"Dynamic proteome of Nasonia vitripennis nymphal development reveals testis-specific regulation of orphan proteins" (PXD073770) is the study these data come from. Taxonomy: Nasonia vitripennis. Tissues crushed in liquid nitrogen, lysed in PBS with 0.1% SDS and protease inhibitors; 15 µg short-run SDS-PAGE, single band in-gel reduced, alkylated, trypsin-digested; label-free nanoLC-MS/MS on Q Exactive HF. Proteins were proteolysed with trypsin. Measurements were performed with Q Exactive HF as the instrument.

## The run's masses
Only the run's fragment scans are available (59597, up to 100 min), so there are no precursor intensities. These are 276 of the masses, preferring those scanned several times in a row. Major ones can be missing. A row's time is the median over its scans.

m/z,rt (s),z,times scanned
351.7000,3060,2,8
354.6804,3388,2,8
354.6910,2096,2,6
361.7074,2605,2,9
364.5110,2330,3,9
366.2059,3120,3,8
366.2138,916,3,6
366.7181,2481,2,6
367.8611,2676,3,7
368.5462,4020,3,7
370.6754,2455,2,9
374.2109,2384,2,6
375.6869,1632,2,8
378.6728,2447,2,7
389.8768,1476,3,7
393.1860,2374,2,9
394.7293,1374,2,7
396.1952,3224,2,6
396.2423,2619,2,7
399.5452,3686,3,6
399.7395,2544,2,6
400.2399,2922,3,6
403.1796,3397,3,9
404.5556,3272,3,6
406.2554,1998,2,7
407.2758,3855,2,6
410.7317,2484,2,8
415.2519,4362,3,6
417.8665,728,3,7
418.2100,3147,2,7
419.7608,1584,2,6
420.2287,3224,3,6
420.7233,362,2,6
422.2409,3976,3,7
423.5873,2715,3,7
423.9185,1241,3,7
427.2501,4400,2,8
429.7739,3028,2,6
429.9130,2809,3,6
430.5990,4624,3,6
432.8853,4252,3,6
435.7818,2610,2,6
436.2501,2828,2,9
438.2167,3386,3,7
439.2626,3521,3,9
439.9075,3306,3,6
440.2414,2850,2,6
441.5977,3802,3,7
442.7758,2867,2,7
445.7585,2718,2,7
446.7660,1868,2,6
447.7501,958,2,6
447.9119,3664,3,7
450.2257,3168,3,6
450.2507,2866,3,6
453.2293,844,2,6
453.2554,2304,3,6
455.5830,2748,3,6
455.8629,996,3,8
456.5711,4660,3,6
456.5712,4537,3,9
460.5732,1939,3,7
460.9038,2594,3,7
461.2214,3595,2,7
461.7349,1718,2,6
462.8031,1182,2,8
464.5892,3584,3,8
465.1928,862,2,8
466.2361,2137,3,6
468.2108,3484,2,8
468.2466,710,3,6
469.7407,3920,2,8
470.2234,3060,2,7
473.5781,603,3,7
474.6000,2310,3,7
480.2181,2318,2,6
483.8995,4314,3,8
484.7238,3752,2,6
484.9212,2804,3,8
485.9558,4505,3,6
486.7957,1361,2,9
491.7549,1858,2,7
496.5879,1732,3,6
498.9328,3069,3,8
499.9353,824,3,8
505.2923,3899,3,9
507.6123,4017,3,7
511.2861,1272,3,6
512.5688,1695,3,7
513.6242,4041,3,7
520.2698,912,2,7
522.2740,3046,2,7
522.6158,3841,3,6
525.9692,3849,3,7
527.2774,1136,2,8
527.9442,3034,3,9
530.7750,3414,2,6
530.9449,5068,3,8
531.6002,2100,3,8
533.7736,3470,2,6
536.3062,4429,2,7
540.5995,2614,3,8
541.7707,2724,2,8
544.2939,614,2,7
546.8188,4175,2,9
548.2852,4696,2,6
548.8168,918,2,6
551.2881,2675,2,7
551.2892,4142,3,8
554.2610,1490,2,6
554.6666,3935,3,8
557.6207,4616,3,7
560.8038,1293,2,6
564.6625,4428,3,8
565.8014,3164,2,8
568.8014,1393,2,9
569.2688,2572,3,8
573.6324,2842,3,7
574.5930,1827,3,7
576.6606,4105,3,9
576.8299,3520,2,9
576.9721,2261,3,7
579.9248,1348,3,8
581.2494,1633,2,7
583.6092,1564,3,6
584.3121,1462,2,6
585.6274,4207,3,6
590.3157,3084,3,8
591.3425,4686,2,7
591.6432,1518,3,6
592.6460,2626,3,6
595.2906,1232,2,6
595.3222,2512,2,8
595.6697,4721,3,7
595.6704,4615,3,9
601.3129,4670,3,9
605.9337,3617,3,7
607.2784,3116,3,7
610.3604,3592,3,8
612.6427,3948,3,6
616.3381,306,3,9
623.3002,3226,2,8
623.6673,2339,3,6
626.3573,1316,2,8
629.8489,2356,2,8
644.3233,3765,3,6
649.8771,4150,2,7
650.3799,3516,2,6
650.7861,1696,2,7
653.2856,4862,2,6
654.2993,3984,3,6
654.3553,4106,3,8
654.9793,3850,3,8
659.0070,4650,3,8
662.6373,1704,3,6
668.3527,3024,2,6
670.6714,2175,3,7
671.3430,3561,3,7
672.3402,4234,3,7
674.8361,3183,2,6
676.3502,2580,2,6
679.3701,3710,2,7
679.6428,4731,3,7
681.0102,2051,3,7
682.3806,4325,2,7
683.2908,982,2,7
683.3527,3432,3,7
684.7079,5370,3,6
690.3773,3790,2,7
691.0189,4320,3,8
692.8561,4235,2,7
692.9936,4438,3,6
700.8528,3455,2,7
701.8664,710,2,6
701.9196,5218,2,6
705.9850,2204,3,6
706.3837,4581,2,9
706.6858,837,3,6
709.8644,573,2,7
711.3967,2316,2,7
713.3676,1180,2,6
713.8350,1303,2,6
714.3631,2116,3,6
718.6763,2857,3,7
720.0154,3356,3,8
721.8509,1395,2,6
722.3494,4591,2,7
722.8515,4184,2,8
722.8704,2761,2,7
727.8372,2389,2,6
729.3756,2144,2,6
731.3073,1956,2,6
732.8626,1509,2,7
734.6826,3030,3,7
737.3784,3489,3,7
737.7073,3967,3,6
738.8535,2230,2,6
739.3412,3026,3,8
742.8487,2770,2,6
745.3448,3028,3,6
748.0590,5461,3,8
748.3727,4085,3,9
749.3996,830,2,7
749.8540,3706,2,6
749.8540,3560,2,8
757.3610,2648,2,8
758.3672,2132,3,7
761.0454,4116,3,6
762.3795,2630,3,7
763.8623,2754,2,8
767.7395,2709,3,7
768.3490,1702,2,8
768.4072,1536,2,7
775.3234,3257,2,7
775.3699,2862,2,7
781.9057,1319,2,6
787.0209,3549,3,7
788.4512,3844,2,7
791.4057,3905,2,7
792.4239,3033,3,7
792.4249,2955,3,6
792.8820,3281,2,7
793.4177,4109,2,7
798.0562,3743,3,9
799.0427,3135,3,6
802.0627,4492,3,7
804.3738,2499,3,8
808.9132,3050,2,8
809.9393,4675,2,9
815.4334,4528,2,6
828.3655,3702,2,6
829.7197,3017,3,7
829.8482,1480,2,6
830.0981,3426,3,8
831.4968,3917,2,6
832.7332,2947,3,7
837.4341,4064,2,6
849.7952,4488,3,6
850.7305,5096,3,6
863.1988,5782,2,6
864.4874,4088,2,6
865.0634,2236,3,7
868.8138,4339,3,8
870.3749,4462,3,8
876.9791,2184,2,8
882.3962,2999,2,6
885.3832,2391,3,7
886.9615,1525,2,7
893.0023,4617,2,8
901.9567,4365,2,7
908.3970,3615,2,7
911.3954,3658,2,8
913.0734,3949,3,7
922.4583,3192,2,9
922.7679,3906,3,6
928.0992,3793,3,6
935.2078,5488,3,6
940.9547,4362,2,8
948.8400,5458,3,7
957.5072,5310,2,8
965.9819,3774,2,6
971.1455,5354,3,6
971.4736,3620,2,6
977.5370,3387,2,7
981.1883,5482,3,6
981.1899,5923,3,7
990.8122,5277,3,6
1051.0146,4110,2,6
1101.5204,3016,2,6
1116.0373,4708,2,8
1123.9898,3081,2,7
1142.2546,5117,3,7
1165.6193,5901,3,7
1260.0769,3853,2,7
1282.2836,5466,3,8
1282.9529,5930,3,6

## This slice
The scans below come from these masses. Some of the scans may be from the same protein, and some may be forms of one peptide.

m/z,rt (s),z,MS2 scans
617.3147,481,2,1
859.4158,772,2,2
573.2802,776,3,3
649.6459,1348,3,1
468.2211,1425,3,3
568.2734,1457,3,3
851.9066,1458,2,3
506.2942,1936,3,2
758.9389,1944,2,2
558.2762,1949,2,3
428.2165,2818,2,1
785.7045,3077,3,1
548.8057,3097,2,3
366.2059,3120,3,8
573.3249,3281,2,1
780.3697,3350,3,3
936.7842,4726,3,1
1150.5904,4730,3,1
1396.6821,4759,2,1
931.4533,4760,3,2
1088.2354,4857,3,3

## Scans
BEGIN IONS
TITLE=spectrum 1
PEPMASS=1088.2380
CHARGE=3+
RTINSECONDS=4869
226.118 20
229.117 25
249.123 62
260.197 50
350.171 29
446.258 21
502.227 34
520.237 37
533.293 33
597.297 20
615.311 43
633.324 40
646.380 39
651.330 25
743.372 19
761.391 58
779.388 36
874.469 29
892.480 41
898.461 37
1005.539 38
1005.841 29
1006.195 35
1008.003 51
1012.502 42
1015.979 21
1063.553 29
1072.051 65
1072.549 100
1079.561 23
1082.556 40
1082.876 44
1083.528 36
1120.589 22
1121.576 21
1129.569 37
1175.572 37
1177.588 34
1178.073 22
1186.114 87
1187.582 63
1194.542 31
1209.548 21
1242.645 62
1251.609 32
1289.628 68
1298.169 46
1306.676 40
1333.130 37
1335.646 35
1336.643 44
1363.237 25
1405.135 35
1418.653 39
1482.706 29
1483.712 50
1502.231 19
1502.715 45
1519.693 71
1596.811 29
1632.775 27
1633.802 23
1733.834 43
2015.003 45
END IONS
Identified fragments:
ion	m/z
y2 +LK	260.197
y4 +GE	446.258
y5 +S	533.293
y6 +L	646.380
y7 +D	761.391
y8 +H	898.461
y9 +N	1012.502
y10 +Y	1175.572
y11 +N	1289.628
y12 +E	1418.653
y13 +T	1519.693
y14 +L	1632.775
y15 +T	1733.834
y18 +PAI	2015.003
y18²⁺	1008.003
y19²⁺ +K	1072.051
y20²⁺ +D	1129.569
y21²⁺ +L	1186.114
y22²⁺ +I	1242.645
y23²⁺ +Q	1306.676
y24²⁺ +L	1363.237
b2 +TF	249.123
b3 +T	350.171
b6 +STL	651.330
b7 +Q	779.388
b8 +I	892.480
b10 +LD	1120.589
b27²⁺	1502.231
y19-NH3²⁺	1063.553
y21-NH3²⁺	1177.588
y23-NH3²⁺	1298.169
b5-H2O	520.237
b6-H2O	633.324
b8-H2O	874.469
prec-NH3³⁺	1082.556
internal-LD	229.117
y19²⁺ isotope	1072.549
Matches:
1. TFTSTLQILDKPAITLTENYNHDLSGELK 0.99
From: Apolipophorins (100120378, A0A7M7G5E8)

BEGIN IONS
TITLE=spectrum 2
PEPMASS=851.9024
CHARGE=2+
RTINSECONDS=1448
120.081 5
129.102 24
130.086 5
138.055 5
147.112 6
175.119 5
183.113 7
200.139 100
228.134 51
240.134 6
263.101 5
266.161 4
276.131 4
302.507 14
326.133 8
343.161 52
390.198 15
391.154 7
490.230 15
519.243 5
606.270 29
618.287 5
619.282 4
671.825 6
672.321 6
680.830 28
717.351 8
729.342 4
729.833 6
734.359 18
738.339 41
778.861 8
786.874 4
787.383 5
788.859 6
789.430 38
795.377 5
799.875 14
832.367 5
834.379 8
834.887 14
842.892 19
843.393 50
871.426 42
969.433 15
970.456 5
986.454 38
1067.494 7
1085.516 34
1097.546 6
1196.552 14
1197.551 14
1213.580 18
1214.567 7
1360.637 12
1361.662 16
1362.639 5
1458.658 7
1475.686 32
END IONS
Identified fragments:
ion	m/z
y1 +K	147.112
y3 +NE	390.198
y4 +E	519.243
y5 +S	606.270
y6 +K	734.359
y7 +H	871.426
y8 +D	986.454
y9 +V	1085.516
y10 +Q	1213.580
y11 +F	1360.637
y11²⁺	680.830
y12 +D	1475.686
y12²⁺	738.339
b2 +NI	228.134
b3 +D	343.161
b4 +F	490.230
b5 +Q	618.287
b6 +V	717.351
b7 +D	832.367
b8 +H	969.433
b9 +K	1097.546
b13²⁺	778.861
y1-H2O	129.102
y1-NH3	130.086
y9-H2O	1067.494
y10-NH3	1196.552
y11-H2O²⁺	671.825
y11-NH3²⁺	672.321
y12-NH3	1458.658
y12-H2O²⁺	729.342
y12-NH3²⁺	729.833
b3-NH3	326.133
a2	200.139
prec-H2O²⁺	842.892
prec-NH3²⁺	843.393
internal-DF	263.101
internal-HK	266.161
immonium F	120.081
y10-NH3 isotope	1197.551
Matches:
1. NIDFQVDHKSENEK 0.99
From: Apolipophorins (100120378, A0A7M7G5E8)

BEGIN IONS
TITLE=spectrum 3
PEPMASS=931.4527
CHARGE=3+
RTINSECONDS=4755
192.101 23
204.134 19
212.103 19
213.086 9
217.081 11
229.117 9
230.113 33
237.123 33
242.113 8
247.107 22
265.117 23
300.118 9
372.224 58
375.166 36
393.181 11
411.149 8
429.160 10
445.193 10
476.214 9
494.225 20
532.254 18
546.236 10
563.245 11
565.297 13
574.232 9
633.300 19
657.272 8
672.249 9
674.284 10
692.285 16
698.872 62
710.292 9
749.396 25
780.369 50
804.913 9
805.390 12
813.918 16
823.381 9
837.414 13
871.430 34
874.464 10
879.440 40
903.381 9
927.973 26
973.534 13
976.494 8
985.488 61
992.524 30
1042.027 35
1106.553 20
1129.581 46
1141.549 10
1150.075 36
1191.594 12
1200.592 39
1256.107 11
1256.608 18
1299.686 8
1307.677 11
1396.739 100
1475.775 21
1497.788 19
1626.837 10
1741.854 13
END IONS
Identified fragments:
ion	m/z
y2 +GK	204.134
y4 +PA	372.224
y5 +C(cam)	532.254
y6 +T	633.300
y7 +F	780.369
y8 +V	879.440
y9 +L	992.524
y10 +H	1129.581
y10²⁺	565.297
y12 +GI	1299.686
y13 +P	1396.739
y13²⁺	698.872
y14 +T	1497.788
y14²⁺	749.396
y15 +E	1626.837
y15²⁺	813.918
y16 +D	1741.854
y16²⁺	871.430
y17²⁺ +L	927.973
y18²⁺ +D	985.488
y19²⁺ +I	1042.027
y20²⁺ +E	1106.553
y21²⁺ +S	1150.075
y22²⁺ +T	1200.592
b2 +YT	265.117
b3 +Q	393.181
b4 +T	494.225
b6 +SE	710.292
b7 +I	823.381
y15-H2O²⁺	804.913
y21-NH3²⁺	1141.549
y22-H2O²⁺	1191.594
y23-NH3²⁺	1256.107
b2-H2O	247.107
b3-H2O	375.166
b4-H2O	476.214
b5-H2O	563.245
b6-H2O	692.285
a2	237.123
internal-TQ-H2O	212.103
internal-SE	217.081
internal-ID	229.117
internal-TQ	230.113
internal-SEID	445.193
y23-NH3²⁺ isotope	1256.608
Matches:
1. YTQTSEIDLDETPGIHLVFTC(cam)PAGK 0.99
From: Apolipophorins (100120378, A0A7M7G5E8)

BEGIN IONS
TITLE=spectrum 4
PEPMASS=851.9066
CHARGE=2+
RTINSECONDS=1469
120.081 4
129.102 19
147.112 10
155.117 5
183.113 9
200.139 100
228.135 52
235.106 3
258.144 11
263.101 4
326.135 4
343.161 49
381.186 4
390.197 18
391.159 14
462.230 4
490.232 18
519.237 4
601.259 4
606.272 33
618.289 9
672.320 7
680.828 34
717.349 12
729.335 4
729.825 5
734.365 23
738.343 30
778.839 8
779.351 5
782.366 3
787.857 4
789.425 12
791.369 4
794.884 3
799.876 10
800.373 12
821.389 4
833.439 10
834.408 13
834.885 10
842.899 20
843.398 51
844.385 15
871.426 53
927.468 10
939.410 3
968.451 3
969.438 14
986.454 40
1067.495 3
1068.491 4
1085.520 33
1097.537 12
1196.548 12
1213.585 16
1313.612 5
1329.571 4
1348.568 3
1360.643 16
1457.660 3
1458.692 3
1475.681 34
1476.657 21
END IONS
The same precursor as scan 2 and at about the same time. Recurring here: that scan's y7, y8, y9, y10, y11, y11²⁺, y12 and y12²⁺.
Identified fragments:
ion	m/z
y1 +K	147.112
y3 +NE	390.197
y4 +E	519.237
y5 +S	606.272
y6 +K	734.365
y7 +H	871.426
y8 +D	986.454
y9 +V	1085.520
y10 +Q	1213.585
y11 +F	1360.643
y11²⁺	680.828
y12 +D	1475.681
y12²⁺	738.343
y13²⁺ +I	794.884
b2 +NI	228.135
b3 +D	343.161
b4 +F	490.232
b5 +Q	618.289
b6 +V	717.349
b8 +DH	969.438
b9 +K	1097.537
b11 +SE	1313.612
y1-H2O	129.102
y2-H2O	258.144
y8-H2O	968.451
y9-NH3	1068.491
y10-NH3	1196.548
y11-NH3²⁺	672.320
y12-H2O	1457.660
y12-H2O²⁺	729.335
y12-NH3²⁺	729.825
b3-NH3	326.135
b5-NH3	601.259
a2	200.139
prec-H2O²⁺	842.899
prec-NH3²⁺	843.398
internal-DF-CO	235.106
internal-DF	263.101
internal-DHK	381.186
internal-DFQ	391.159
immonium F	120.081
Matches:
1. NIDFQVDHKSENEK 0.99
From: Apolipophorins (100120378, A0A7M7G5E8)

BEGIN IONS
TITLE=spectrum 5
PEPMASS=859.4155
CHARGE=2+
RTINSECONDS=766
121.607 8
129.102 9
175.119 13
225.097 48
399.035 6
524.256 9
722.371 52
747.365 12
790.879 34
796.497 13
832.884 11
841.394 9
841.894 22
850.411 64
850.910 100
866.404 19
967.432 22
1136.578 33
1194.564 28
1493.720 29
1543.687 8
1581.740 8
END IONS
Identified fragments:
ion	m/z
y1 +R	175.119
y8	967.432
y10 +NL	1194.564
y13 +GNK	1493.720
y13²⁺	747.365
y14²⁺ +S	790.879
b2 +HS	225.097
b5 +GNK	524.256
b8 +NLD	866.404
b14	1543.687
prec-H2O²⁺	850.411
prec-NH3²⁺	850.910
Matches:
1. HSGNKNLDESGKFER 0.90
From: Apolipophorins (100120378, A0A7M7G5E8)

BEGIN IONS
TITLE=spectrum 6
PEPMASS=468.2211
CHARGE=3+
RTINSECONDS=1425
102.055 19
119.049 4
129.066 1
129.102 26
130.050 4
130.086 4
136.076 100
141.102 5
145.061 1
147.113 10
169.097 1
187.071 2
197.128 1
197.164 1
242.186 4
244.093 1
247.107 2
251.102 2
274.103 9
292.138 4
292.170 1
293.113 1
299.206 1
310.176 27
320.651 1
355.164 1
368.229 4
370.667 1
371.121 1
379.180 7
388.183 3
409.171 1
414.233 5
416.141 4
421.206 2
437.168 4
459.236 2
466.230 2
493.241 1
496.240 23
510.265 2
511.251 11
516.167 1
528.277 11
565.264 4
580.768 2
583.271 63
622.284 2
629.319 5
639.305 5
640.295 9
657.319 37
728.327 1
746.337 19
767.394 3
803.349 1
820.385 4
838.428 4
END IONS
Identified fragments:
ion	m/z
y1 +K	147.113
y2 +Y	310.176
y4 +GE	496.240
y5 +S	583.271
y5²⁺	292.138
y6 +Y	746.337
b2 +KL	242.186
b3 +G	299.206
b4 +D	414.233
b5 +N	528.277
b6 +E	657.319
b7 +Y	820.385
y1-H2O	129.102
y1-NH3	130.086
y3-H2O	421.206
y5-H2O	565.264
y6-H2O	728.327
b3-H2O²⁺	141.102
b5-H2O	510.265
b5-NH3	511.251
b6-H2O	639.305
b6-NH3	640.295
b6-NH3²⁺	320.651
b7-NH3	803.349
internal-SG	145.061
internal-GE	187.071
internal-NE	244.093
internal-YS	251.102
internal-SGE	274.103
internal-EY	293.113
internal-GDNE	416.141
internal-EYSG	437.168
immonium E	102.055
immonium Y	136.076
Matches:
1. KLGDNEYSGEYK 0.99
From: Apolipophorins (100120378, A0A7M7G5E8)

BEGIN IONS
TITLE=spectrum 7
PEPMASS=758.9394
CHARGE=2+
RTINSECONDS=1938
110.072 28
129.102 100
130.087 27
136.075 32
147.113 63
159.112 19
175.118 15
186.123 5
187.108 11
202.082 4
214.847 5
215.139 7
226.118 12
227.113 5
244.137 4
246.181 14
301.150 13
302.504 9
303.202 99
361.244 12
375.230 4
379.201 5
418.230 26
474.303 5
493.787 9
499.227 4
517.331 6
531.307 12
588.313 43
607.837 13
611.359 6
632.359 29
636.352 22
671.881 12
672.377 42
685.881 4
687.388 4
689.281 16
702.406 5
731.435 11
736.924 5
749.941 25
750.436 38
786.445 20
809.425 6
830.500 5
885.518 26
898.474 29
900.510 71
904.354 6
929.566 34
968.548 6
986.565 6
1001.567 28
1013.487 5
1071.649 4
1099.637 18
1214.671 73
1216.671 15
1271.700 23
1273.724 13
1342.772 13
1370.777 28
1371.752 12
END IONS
Identified fragments:
ion	m/z
y1 +K	147.113
y2 +V	246.181
y3 +G	303.202
y4 +D	418.230
y5 +I	531.307
y6 +T	632.359
y7 +V	731.435
y8 +V	830.500
y9 +V	929.566
y12 +KTD	1273.724
b2 +SR	244.137
b5 +KTD	588.313
b6 +V	687.388
b7 +V	786.445
b8 +V	885.518
b9 +T	986.565
b9²⁺	493.787
b10 +I	1099.637
b11 +D	1214.671
b11²⁺	607.837
b12 +G	1271.700
b12²⁺	636.352
b13 +V	1370.777
b13²⁺	685.881
y1-H2O	129.102
y1-NH3	130.087
b2-NH3	227.113
b9-H2O	968.548
a10	1071.649
a13	1342.772
prec-H2O²⁺	749.941
prec-NH3²⁺	750.436
internal-TI	215.139
Matches:
1. SRKTDVVVTIDGVK 0.99
From: Apolipophorins (100120378, A0A7M7G5E8)

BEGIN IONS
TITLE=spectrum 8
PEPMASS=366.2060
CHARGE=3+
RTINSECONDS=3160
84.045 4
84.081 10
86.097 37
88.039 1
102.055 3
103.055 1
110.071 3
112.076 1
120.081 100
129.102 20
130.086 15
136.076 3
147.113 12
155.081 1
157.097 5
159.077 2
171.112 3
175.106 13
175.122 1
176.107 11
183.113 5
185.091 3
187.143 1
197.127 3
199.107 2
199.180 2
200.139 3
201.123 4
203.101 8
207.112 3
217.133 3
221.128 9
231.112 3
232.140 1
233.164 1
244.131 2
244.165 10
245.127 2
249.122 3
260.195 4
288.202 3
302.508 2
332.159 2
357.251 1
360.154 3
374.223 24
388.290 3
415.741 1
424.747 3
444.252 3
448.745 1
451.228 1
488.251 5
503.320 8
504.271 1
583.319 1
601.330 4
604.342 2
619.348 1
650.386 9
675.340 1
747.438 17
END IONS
Identified fragments:
ion	m/z
y1 +K	147.113
y2 +L	260.195
y3 +K	388.290
y4 +D	503.320
y5 +F	650.386
y6 +P	747.438
y6²⁺	374.223
y7²⁺ +T	424.747
b2 +FT	249.122
y1-H2O	129.102
y1-NH3	130.086
y7-H2O²⁺	415.741
b2-H2O	231.112
b3-H2O	332.159
a2	221.128
internal-TP-CO	171.112
internal-TT-CO	175.106
internal-TT-H2O	185.091
internal-TP	199.107
internal-TT	203.101
internal-PF-CO	217.133
internal-DK	244.131
internal-PF	245.127
internal-PFD	360.154
internal-PFDK	488.251
internal-PFDKL	601.330
immonium K-NH3	84.081
immonium L/I	86.097
immonium D	88.039
immonium F	120.081
Matches:
1. FTTPFDKLK 0.99
From: Apolipophorins (100120378, A0A7M7G5E8)

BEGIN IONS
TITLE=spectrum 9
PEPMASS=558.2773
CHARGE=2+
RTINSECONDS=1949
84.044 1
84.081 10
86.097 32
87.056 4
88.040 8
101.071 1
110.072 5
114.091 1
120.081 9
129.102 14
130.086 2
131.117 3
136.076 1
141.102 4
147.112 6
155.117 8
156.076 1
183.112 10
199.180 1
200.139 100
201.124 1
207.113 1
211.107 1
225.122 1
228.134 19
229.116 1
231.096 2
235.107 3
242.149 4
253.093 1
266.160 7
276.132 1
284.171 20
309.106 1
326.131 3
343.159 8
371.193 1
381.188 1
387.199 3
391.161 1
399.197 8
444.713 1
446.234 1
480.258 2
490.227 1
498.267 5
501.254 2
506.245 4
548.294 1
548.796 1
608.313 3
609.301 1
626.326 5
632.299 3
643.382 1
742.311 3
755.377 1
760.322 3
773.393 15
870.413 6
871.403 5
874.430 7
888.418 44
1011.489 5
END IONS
Relative to scan 2, this peptide measures about 587.25 Da lighter. Shared peaks include scan 2's b2, b3, b4 and y1. Moved by the same mass: that scan's y7 to 284.171 (y2 here), y8 to 399.197 (y3 here), y9 to 498.267 (y4 here), y10 to 626.326 (y5 here), y11 to 773.393 (y6 here).
Identified fragments:
ion	m/z
y1 +K	147.112
y2 +H	284.171
y3 +D	399.197
y4 +V	498.267
y5 +Q	626.326
y6 +F	773.393
y6²⁺	387.199
y7 +D	888.418
y7²⁺	444.713
y8²⁺ +I	501.254
b2 +NI	228.134
b3 +D	343.159
b4 +F	490.227
y1-H2O	129.102
y1-NH3	130.086
y2-H2O	266.160
y3-H2O	381.188
y4-H2O	480.258
y5-H2O	608.313
y5-NH3	609.301
y6-H2O	755.377
y7-H2O	870.413
b2-NH3	211.107
b3-NH3	326.131
a1	87.056
a2	200.139
internal-ID-CO	201.124
internal-ID	229.116
internal-DH	253.093
internal-FQ	276.132
internal-DFQ	391.161
immonium Q-NH3	84.044
immonium K-NH3	84.081
immonium L/I	86.097
immonium D	88.040
immonium Q	101.071
immonium H	110.072
immonium F	120.081
Matches:
1. NIDFQVDHK 0.99
From: Apolipophorins (100120378, A0A7M7G5E8)

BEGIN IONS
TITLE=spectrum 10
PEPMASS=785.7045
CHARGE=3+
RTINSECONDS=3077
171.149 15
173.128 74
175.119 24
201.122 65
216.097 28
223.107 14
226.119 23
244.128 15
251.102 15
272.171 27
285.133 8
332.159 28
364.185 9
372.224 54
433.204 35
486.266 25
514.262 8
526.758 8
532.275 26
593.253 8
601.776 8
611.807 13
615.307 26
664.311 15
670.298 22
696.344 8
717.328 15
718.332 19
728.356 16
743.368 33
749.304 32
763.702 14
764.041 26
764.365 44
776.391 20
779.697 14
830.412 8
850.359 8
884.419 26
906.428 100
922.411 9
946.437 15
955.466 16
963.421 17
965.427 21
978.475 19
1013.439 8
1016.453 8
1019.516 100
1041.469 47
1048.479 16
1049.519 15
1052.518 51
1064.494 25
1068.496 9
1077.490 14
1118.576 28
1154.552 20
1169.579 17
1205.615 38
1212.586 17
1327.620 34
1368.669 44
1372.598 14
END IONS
Identified fragments:
ion	m/z
y8	1041.469
y9 +L	1154.552
b5	593.253
b9	965.427
b10 +V	1064.494
y2-NH3	244.128
y7-H2O	922.411
prec-H2O³⁺	779.697
Matches:
1. YGDKEVTGDVHLTW(ox)NSEFNK 0.35
2. something unlisted 0.65
From: Apolipophorins (100120378, A0A7M7G5E8), if the peptide is right

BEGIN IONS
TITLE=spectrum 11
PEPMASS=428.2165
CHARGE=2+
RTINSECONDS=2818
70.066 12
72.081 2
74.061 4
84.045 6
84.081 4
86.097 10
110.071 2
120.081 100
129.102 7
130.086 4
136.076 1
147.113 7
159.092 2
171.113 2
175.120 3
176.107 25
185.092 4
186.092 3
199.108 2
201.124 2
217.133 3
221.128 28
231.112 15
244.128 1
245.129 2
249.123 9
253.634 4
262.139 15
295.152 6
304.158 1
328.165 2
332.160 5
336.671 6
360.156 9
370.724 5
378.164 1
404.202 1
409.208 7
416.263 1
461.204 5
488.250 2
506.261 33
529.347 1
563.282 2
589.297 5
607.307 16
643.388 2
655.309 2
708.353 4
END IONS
Relative to scan 8, this peptide measures about 241.18 Da lighter. Shared peaks include that scan's b2 and y1. Shifted by that mass, divided by the ion's charge: scan 8's y4 to 262.139 (y2 here), y5 to 409.208 (y3 here), y6 to 506.261 (y4 here), y6²⁺ to 253.634 (y4²⁺ here), y7²⁺ to 304.158 (y5²⁺ here).
Identified fragments:
ion	m/z
y1 +K	147.113
y2 +D	262.139
y3 +F	409.208
y4 +P	506.261
y4²⁺	253.634
y5 +T	607.307
y5²⁺	304.158
y6 +T	708.353
b2 +FT	249.123
y1-H2O	129.102
y1-NH3	130.086
y2-H2O	244.128
y4-H2O	488.250
y5-H2O	589.297
y5-H2O²⁺	295.152
b2-H2O	231.112
b3-H2O	332.160
a2	221.128
internal-TP-CO	171.113
internal-TP	199.108
internal-PF-CO	217.133
internal-PF	245.129
internal-PFD	360.156
internal-TPFD	461.204
immonium P	70.066
immonium T	74.061
immonium K-NH3	84.081
immonium F	120.081
Matches:
1. FTTPFDK 0.99
From: Apolipophorins (100120378, A0A7M7G5E8)

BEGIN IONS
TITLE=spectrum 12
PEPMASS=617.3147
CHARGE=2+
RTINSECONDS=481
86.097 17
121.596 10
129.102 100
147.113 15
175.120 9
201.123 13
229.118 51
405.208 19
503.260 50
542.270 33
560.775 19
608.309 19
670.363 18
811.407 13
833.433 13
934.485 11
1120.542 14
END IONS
Identified fragments:
ion	m/z
y1 +K	147.113
y4 +SGN	405.208
y5 +H	542.270
y6 +K	670.363
y7 +Y	833.433
y8 +T	934.485
y9²⁺ +A	503.260
y10 +D	1120.542
y10²⁺	560.775
b2 +LD	229.118
y1-H2O	129.102
b7-H2O	811.407
a2	201.123
prec-H2O²⁺	608.309
immonium L/I	86.097
Matches:
1. LDATYKHSGNK 0.99
From: Apolipophorins (100120378, A0A7M7G5E8)

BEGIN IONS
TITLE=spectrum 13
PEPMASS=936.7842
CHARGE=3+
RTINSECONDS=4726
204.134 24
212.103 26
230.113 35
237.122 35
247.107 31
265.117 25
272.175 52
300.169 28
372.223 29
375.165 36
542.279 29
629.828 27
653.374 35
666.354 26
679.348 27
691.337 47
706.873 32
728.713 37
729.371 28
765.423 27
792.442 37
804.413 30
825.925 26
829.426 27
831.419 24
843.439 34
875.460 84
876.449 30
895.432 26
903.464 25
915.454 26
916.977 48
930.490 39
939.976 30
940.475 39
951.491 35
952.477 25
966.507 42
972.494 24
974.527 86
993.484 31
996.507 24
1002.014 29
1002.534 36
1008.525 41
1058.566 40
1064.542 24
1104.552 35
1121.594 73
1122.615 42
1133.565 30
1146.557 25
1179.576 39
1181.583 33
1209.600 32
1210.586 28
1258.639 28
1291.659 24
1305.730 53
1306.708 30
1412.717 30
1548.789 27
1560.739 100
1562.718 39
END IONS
Identified fragments: no ion series assigned
Matches: unknown

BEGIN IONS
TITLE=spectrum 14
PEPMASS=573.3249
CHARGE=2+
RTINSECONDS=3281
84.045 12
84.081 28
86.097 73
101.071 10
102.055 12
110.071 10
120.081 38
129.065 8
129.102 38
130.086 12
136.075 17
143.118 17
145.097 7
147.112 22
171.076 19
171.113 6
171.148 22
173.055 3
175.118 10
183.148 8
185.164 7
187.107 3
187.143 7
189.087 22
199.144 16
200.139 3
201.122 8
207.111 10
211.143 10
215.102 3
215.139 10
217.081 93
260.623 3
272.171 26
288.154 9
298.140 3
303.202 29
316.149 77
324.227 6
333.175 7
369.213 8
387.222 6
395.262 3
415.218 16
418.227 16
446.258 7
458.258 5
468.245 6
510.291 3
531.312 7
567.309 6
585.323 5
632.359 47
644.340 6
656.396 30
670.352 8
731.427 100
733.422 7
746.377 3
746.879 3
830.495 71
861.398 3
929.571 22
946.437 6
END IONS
Against scan 7, the neutral mass is about 371.23 Da lighter. Recurring here: that scan's y1, y3, y4, y5, y6, y7, y8 and y9. Shifted by that mass: scan 7's b5 to 217.081 (b2 here), b7 to 415.218 (b4 here).
Identified fragments:
ion	m/z
y1 +K	147.112
y3 +GV	303.202
y4 +D	418.227
y5 +I	531.312
y6 +T	632.359
y7 +V	731.427
y8 +V	830.495
y9 +V	929.571
b2 +TD	217.081
b3 +V	316.149
b4 +V	415.218
y1-H2O	129.102
y1-NH3	130.086
b3-H2O	298.140
a2	189.087
a3	288.154
a4	387.222
internal-VV-CO	171.148
internal-DG	173.055
internal-DV-CO	187.107
internal-TI-CO	187.143
internal-VV	199.144
internal-VT	201.122
internal-DV	215.102
internal-TI	215.139
immonium K-NH3	84.081
immonium L/I	86.097
Matches:
1. TDVVVTIDGVK 0.99
From: Apolipophorins (100120378, A0A7M7G5E8)
Likely interfering peptide: KQGGLGEM(ox)QIPLLADK/3 at m/z 571.98, with y3 333.175, y4 446.258, y6 656.396, b7 670.352

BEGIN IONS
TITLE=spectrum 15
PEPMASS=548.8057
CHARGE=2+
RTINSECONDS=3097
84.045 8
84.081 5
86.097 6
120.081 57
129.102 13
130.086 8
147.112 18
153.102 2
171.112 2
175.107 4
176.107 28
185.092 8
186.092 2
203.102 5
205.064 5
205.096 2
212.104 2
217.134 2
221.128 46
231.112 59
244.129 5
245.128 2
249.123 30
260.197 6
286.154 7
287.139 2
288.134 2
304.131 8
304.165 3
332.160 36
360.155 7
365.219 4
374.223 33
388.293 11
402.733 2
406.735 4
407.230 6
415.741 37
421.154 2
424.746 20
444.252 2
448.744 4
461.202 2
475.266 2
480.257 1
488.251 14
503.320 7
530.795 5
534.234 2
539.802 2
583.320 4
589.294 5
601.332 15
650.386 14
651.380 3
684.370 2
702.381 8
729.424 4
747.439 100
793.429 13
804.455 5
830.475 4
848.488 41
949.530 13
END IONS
Same neutral mass as scan 8, in a different charge state. The peaks in common include that scan's y1, y2, y3, y4, y5, y6, y6²⁺ and y7²⁺.
Identified fragments:
ion	m/z
y1 +K	147.112
y2 +L	260.197
y3 +K	388.293
y4 +D	503.320
y5 +F	650.386
y6 +P	747.439
y6²⁺	374.223
y7 +T	848.488
y7²⁺	424.746
y8 +T	949.530
y8²⁺	475.266
b2 +FT	249.123
y1-H2O	129.102
y1-NH3	130.086
y6-H2O	729.424
y6-H2O²⁺	365.219
y7-H2O	830.475
y7-H2O²⁺	415.741
b2-H2O	231.112
b3-H2O	332.160
a2	221.128
prec-H2O²⁺	539.802
internal-TT-CO	175.107
internal-TT-H2O	185.092
internal-TT	203.102
internal-PF-CO	217.134
internal-DK	244.129
internal-PF	245.128
internal-PFD	360.155
internal-TPFD	461.202
internal-PFDK	488.251
internal-PFDKL	601.332
immonium K-NH3	84.081
immonium L/I	86.097
immonium F	120.081
Matches:
1. FTTPFDKLK 0.99
From: Apolipophorins (100120378, A0A7M7G5E8)

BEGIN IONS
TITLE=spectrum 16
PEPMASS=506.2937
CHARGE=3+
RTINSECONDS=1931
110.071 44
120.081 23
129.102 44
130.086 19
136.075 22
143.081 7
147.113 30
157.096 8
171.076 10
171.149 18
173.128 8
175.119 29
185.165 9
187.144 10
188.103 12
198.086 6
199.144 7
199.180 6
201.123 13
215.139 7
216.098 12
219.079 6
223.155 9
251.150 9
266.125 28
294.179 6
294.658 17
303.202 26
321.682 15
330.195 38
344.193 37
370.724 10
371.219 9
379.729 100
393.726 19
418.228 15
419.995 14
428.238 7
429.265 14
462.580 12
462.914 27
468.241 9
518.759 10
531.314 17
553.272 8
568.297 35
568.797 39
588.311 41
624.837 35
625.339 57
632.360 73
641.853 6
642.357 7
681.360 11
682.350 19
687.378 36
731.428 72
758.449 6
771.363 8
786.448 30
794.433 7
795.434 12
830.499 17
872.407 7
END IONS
The same neutral mass as scan 7, in a different charge state and at about the same time. Shared peaks include that scan's b7, y1, y3, y4, y5, y6, y7 and y8.
Identified fragments:
ion	m/z
y1 +K	147.113
y3 +GV	303.202
y4 +D	418.228
y5 +I	531.314
y6 +T	632.360
y7 +V	731.428
y8 +V	830.499
b5	588.311
b5²⁺	294.658
b6 +V	687.378
b6²⁺	344.193
b7 +V	786.448
b7²⁺	393.726
y1-H2O	129.102
y1-NH3	130.086
a7	758.449
Matches:
1. SRKTDVVVTIDGVK 0.99
From: Apolipophorins (100120378, A0A7M7G5E8)

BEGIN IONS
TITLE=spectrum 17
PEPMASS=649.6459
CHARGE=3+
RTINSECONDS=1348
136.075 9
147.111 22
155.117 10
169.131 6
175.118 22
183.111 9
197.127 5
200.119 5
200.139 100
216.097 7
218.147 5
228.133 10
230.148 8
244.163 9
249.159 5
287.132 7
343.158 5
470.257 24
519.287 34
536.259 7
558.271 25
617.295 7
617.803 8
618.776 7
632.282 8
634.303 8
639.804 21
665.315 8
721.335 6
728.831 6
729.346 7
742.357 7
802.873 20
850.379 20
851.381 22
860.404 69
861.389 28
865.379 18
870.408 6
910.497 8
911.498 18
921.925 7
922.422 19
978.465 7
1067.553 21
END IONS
Against scan 4, the neutral mass is about 244.12 Da heavier. Recurring here: that scan's b2 and b3. Moved by the same mass, divided by the ion's charge: that scan's y3 to 634.303 (y5 here), y5 to 850.379 (y7 here), y6 to 978.465 (y8 here), y11²⁺ to 802.873 (y13²⁺ here), y12²⁺ to 860.404 (y14²⁺ here).
Identified fragments:
ion	m/z
y1 +R	175.118
y4 +EKS	519.287
y5 +N(deam)	634.303
y7 +SE	850.379
y8 +K	978.465
y9²⁺ +H	558.271
y11²⁺ +VD	665.315
y12²⁺ +Q	729.346
y13²⁺ +F	802.873
y14²⁺ +D	860.404
b2 +NI	228.133
b3 +D	343.158
y5-NH3	617.295
y14-H2O²⁺	851.381
a2	200.139
Matches:
1. NIDFQVDHKSEN(deam)EKSR 0.98
From: Apolipophorins (100120378, A0A7M7G5E8)

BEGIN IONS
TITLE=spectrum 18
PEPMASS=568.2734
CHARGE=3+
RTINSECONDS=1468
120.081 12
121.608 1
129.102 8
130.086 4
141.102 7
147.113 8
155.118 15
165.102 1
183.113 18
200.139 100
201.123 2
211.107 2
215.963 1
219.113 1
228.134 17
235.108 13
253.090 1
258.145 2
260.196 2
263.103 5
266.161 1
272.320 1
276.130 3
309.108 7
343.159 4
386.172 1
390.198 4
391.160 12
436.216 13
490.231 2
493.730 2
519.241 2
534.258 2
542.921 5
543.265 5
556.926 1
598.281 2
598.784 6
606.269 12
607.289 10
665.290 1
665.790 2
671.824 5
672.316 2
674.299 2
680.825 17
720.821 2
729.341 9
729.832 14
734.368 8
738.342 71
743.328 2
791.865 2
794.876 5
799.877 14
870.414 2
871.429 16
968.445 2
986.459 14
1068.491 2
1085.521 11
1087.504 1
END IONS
Same neutral mass as scan 4, in a different charge state and at about the same time. Shared peaks include scan 4's y5, y6, y7, y8, y9, y11²⁺, y12²⁺ and y13²⁺.
Identified fragments:
ion	m/z
y1 +K	147.113
y3 +NE	390.198
y4 +E	519.241
y5 +S	606.269
y6 +K	734.368
y7 +H	871.429
y7²⁺	436.216
y8 +D	986.459
y8²⁺	493.730
y9 +V	1085.521
y9²⁺	543.265
y10²⁺ +Q	607.289
y11²⁺ +F	680.825
y12²⁺ +D	738.342
y13²⁺ +I	794.876
b2 +NI	228.134
b3 +D	343.159
b4 +F	490.231
y1-H2O	129.102
y1-NH3	130.086
y2-H2O	258.145
y8-H2O	968.445
y9-NH3	1068.491
y9-H2O²⁺	534.258
y10-NH3²⁺	598.784
y11-H2O²⁺	671.824
y11-NH3²⁺	672.316
y12-H2O²⁺	729.341
y12-NH3²⁺	729.832
b2-NH3	211.107
a2	200.139
internal-DF-CO	235.108
internal-DF	263.103
internal-HK	266.161
internal-DFQ	391.160
immonium F	120.081
Matches:
1. NIDFQVDHKSENEK 0.99
From: Apolipophorins (100120378, A0A7M7G5E8)

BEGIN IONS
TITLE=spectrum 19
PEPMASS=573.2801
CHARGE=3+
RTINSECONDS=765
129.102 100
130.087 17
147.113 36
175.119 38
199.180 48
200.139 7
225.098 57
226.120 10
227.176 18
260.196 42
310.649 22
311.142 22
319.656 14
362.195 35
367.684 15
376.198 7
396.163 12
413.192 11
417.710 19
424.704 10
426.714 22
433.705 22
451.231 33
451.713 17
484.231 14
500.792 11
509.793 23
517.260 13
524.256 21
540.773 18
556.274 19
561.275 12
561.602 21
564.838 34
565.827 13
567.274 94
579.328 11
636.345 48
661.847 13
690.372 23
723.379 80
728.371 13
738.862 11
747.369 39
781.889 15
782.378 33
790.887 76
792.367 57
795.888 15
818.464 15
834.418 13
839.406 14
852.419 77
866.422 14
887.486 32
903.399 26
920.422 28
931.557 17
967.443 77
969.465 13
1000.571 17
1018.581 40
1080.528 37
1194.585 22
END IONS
Same neutral mass as scan 5, at another charge and at about the same time. Shared peaks include that scan's b2, b5, b8, y1, y8, y10, y13²⁺ and y14²⁺.
Identified fragments:
ion	m/z
y1 +R	175.119
y3 +FE	451.231
y3²⁺	226.120
y4 +K	579.328
y5 +G	636.345
y6 +S	723.379
y6²⁺	362.195
y7 +E	852.419
y7²⁺	426.714
y8 +D	967.443
y8²⁺	484.231
y9 +L	1080.528
y9²⁺	540.773
y10 +N	1194.585
y11²⁺ +K	661.847
y13²⁺ +GN	747.369
y14²⁺ +S	790.887
b2 +HS	225.098
b4 +GN	396.163
b5 +K	524.256
b6²⁺ +N	319.656
b7²⁺ +L	376.198
b8 +D	866.422
b8²⁺	433.705
y7-H2O	834.418
y7-H2O²⁺	417.710
y13-NH3²⁺	738.862
y14-H2O²⁺	781.889
y14-NH3²⁺	782.378
b6-H2O²⁺	310.649
b6-NH3²⁺	311.142
b7-NH3²⁺	367.684
b8-H2O²⁺	424.704
prec-H2O³⁺	567.274
Matches:
1. HSGNKNLDESGKFER 0.99
From: Apolipophorins (100120378, A0A7M7G5E8)
Likely interfering peptide: KSLKTEAELK/2 at m/z 573.84, with y1 147.113, y2 260.196, y7 818.464, b8 887.486, b9 1000.571, y9 1018.581

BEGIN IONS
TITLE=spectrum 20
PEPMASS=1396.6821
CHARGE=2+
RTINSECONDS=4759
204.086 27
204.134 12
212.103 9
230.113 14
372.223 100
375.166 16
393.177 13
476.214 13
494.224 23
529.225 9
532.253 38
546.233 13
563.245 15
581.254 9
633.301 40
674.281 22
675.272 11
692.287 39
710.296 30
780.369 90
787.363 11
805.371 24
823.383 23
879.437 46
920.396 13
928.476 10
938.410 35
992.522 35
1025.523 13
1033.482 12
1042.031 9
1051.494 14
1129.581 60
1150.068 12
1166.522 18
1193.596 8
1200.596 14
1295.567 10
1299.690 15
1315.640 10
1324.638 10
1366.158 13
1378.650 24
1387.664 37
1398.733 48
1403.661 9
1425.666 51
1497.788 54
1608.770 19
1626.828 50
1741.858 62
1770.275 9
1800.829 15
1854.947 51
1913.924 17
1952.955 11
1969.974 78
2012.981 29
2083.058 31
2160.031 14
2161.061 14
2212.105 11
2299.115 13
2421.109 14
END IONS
Same neutral mass as scan 3, in a different charge state and at about the same time. Shared peaks include scan 3's y10, y12, y14, y15, y16, y19²⁺, y21²⁺ and y22²⁺.
Identified fragments:
ion	m/z
y2 +GK	204.134
y4 +PA	372.223
y5 +C(cam)	532.253
y6 +T	633.301
y7 +F	780.369
y8 +V	879.437
y9 +L	992.522
y10 +H	1129.581
y12 +GI	1299.690
y14 +TP	1497.788
y15 +E	1626.828
y16 +D	1741.858
y17 +L	1854.947
y18 +D	1969.974
y19 +I	2083.058
y19²⁺	1042.031
y20 +E	2212.105
y21 +S	2299.115
y21²⁺	1150.068
y22²⁺ +T	1200.596
b3 +YTQ	393.177
b4 +T	494.224
b5 +S	581.254
b6 +E	710.296
b7 +I	823.383
b8 +D	938.410
b9 +L	1051.494
b10 +D	1166.522
b11 +E	1295.567
b16	1800.829
b17 +L	1913.924
b18 +V	2012.981
b19 +F	2160.031
b21 +TC(cam)	2421.109
y18-NH3	1952.955
b3-H2O	375.166
b4-H2O	476.214
b5-H2O	563.245
b6-H2O	692.287
b7-H2O	805.371
b8-H2O	920.396
b9-H2O	1033.482
prec-H2O²⁺	1387.664
internal-TQ-H2O	212.103
internal-TQ	230.113
Matches:
1. YTQTSEIDLDETPGIHLVFTC(cam)PAGK 0.99
From: Apolipophorins (100120378, A0A7M7G5E8)

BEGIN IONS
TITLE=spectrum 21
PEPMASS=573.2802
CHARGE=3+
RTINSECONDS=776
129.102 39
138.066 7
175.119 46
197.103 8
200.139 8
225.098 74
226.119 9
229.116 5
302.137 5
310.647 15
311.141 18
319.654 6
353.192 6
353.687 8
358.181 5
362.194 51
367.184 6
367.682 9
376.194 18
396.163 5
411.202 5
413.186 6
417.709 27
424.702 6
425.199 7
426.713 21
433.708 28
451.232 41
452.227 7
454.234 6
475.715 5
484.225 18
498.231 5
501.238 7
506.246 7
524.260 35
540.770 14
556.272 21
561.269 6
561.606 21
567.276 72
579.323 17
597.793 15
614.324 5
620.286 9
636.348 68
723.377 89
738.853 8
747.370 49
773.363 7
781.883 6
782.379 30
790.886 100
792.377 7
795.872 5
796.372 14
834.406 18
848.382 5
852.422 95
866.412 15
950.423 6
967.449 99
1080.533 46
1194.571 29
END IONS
The same precursor as scan 19 and at about the same time. Shared peaks include scan 19's y7²⁺, y8, y8²⁺, y9, y9²⁺, y10, y13²⁺ and y14²⁺.
Identified fragments:
ion	m/z
y1 +R	175.119
y3 +FE	451.232
y3²⁺	226.119
y4 +K	579.323
y5 +G	636.348
y6 +S	723.377
y6²⁺	362.194
y7 +E	852.422
y7²⁺	426.713
y8 +D	967.449
y8²⁺	484.225
y9 +L	1080.533
y9²⁺	540.770
y10 +N	1194.571
y10²⁺	597.793
y13²⁺ +GNK	747.370
y14²⁺ +S	790.886
b2 +HS	225.098
b4 +GN	396.163
b5 +K	524.260
b6²⁺ +N	319.654
b7²⁺ +L	376.194
b8 +D	866.412
b8²⁺	433.708
b9²⁺ +E	498.231
y6-H2O²⁺	353.192
y7-H2O	834.406
y7-H2O²⁺	417.709
y8-NH3	950.423
y8-NH3²⁺	475.715
y13-NH3²⁺	738.853
y14-H2O²⁺	781.883
y14-NH3²⁺	782.379
b5-H2O	506.246
b6-H2O	620.286
b6-H2O²⁺	310.647
b6-NH3²⁺	311.141
b7-NH3²⁺	367.682
b8-H2O²⁺	424.702
b8-NH3²⁺	425.199
a2	197.103
prec-H2O³⁺	567.276
Matches:
1. HSGNKNLDESGKFER 0.99
From: Apolipophorins (100120378, A0A7M7G5E8)

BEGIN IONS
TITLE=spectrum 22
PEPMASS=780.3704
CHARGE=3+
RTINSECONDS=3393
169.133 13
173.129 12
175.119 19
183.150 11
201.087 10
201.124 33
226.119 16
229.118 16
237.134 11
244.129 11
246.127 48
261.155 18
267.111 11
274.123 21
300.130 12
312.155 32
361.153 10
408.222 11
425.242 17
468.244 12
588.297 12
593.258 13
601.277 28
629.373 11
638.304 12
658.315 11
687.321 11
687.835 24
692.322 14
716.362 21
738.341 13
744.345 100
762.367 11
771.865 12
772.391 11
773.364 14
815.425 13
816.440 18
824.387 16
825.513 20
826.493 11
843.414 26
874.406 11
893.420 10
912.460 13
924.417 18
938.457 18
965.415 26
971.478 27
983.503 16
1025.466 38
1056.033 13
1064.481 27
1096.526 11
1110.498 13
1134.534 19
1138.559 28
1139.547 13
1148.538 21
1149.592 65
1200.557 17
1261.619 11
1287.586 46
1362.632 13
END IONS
Identified fragments:
ion	m/z
y2 +NK	261.155
y3 +F	408.222
y6 +NSE	738.341
y7 +W	924.417
y8 +T	1025.466
y9 +L	1138.559
y10²⁺ +H	638.304
y11²⁺ +V	687.835
y14²⁺ +TGD	824.387
y16²⁺ +EV	938.457
b5	593.258
b6 +V	692.322
b9 +TGD	965.415
b10 +V	1064.481
b11²⁺ +H	601.277
y2-NH3	244.129
b16-NH3²⁺	893.420
Matches:
1. YGDKEVTGDVHLTWNSEFNK 0.99
From: Apolipophorins (100120378, A0A7M7G5E8)

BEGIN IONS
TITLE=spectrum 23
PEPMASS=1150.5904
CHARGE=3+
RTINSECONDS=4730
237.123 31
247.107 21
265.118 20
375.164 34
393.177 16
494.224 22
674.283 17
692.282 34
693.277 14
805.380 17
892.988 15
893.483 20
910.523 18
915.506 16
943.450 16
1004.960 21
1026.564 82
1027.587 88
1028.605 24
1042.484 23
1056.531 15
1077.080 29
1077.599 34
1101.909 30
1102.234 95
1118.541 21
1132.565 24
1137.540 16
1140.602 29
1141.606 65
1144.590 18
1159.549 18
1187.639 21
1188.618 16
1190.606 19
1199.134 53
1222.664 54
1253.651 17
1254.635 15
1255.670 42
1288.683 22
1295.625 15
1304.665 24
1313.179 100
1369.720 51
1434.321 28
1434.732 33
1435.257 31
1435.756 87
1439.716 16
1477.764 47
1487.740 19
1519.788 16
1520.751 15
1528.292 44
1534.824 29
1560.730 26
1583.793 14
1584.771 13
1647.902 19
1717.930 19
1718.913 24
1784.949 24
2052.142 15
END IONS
Identified fragments:
ion	m/z
y11	1187.639
y12 +T	1288.683
y13 +F	1435.756
y14 +V	1534.824
y15 +L	1647.902
y16 +H	1784.949
y16²⁺	892.988
y19 +PGI	2052.142
y19²⁺	1026.564
y20²⁺ +T	1077.080
y21²⁺ +E	1141.606
y22²⁺ +D	1199.134
y23²⁺ +L	1255.670
y24²⁺ +D	1313.179
y25²⁺ +I	1369.720
y27²⁺ +SE	1477.764
y28²⁺ +T	1528.292
b2 +YT	265.118
b3 +Q	393.177
b4 +T	494.224
y22-NH3²⁺	1190.606
y24-NH3²⁺	1304.665
y28-NH3²⁺	1519.788
y29-NH3²⁺	1583.793
b2-H2O	247.107
b3-H2O	375.164
b6-H2O	692.282
b6-NH3	693.277
b7-H2O	805.380
a2	237.123
y16²⁺ isotope	893.483
Matches:
1. YTQTSEIDLDETPGIHLVFTC(cam)PAGKTELLAK at M+2 0.99
From: Apolipophorins (100120378, A0A7M7G5E8)

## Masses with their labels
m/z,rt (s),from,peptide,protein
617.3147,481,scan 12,LDATYKHSGNK,Apolipophorins (A0A7M7G5E8)
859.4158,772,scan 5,HSGNKNLDESGKFER,Apolipophorins (A0A7M7G5E8)
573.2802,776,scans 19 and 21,HSGNKNLDESGKFER,Apolipophorins (A0A7M7G5E8)
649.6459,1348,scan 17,NIDFQVDHKSEN(deam)EKSR,Apolipophorins (A0A7M7G5E8)
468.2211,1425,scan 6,KLGDNEYSGEYK,Apolipophorins (A0A7M7G5E8)
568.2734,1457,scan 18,NIDFQVDHKSENEK,Apolipophorins (A0A7M7G5E8)
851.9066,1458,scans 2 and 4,NIDFQVDHKSENEK,Apolipophorins (A0A7M7G5E8)
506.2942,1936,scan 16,SRKTDVVVTIDGVK,Apolipophorins (A0A7M7G5E8)
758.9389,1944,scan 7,SRKTDVVVTIDGVK,Apolipophorins (A0A7M7G5E8)
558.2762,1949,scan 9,NIDFQVDHK,Apolipophorins (A0A7M7G5E8)
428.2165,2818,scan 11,FTTPFDK,Apolipophorins (A0A7M7G5E8)
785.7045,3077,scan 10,YGDKEVTGDVHLTW(ox)NSEFNK (only a guess),"Apolipophorins (A0A7M7G5E8), if the peptide is right"
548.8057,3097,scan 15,FTTPFDKLK,Apolipophorins (A0A7M7G5E8)
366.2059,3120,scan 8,FTTPFDKLK,Apolipophorins (A0A7M7G5E8)
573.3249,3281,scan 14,TDVVVTIDGVK,Apolipophorins (A0A7M7G5E8)
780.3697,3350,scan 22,YGDKEVTGDVHLTWNSEFNK,Apolipophorins (A0A7M7G5E8)
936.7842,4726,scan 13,no label,-
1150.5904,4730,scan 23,YTQTSEIDLDETPGIHLVFTC(cam)PAGKTELLAK at M+2,Apolipophorins (A0A7M7G5E8)
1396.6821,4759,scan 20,YTQTSEIDLDETPGIHLVFTC(cam)PAGK,Apolipophorins (A0A7M7G5E8)
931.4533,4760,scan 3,YTQTSEIDLDETPGIHLVFTC(cam)PAGK,Apolipophorins (A0A7M7G5E8)
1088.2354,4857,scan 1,TFTSTLQILDKPAITLTENYNHDLSGELK,Apolipophorins (A0A7M7G5E8)

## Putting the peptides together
- Scans 1, 2, 3, 4, 5, 6, 7, 8, 9, 11, 12, 14, 15, 16, 17, 18, 19, 20, 21, 22 and 23: 14 peptides of Apolipophorins (100120378, A0A7M7G5E8). These scans cover residues 1751-1800, 1810-1829, 1836-1903 and 1906-1917 of its 3385 residues. Scan 10 may belong here too.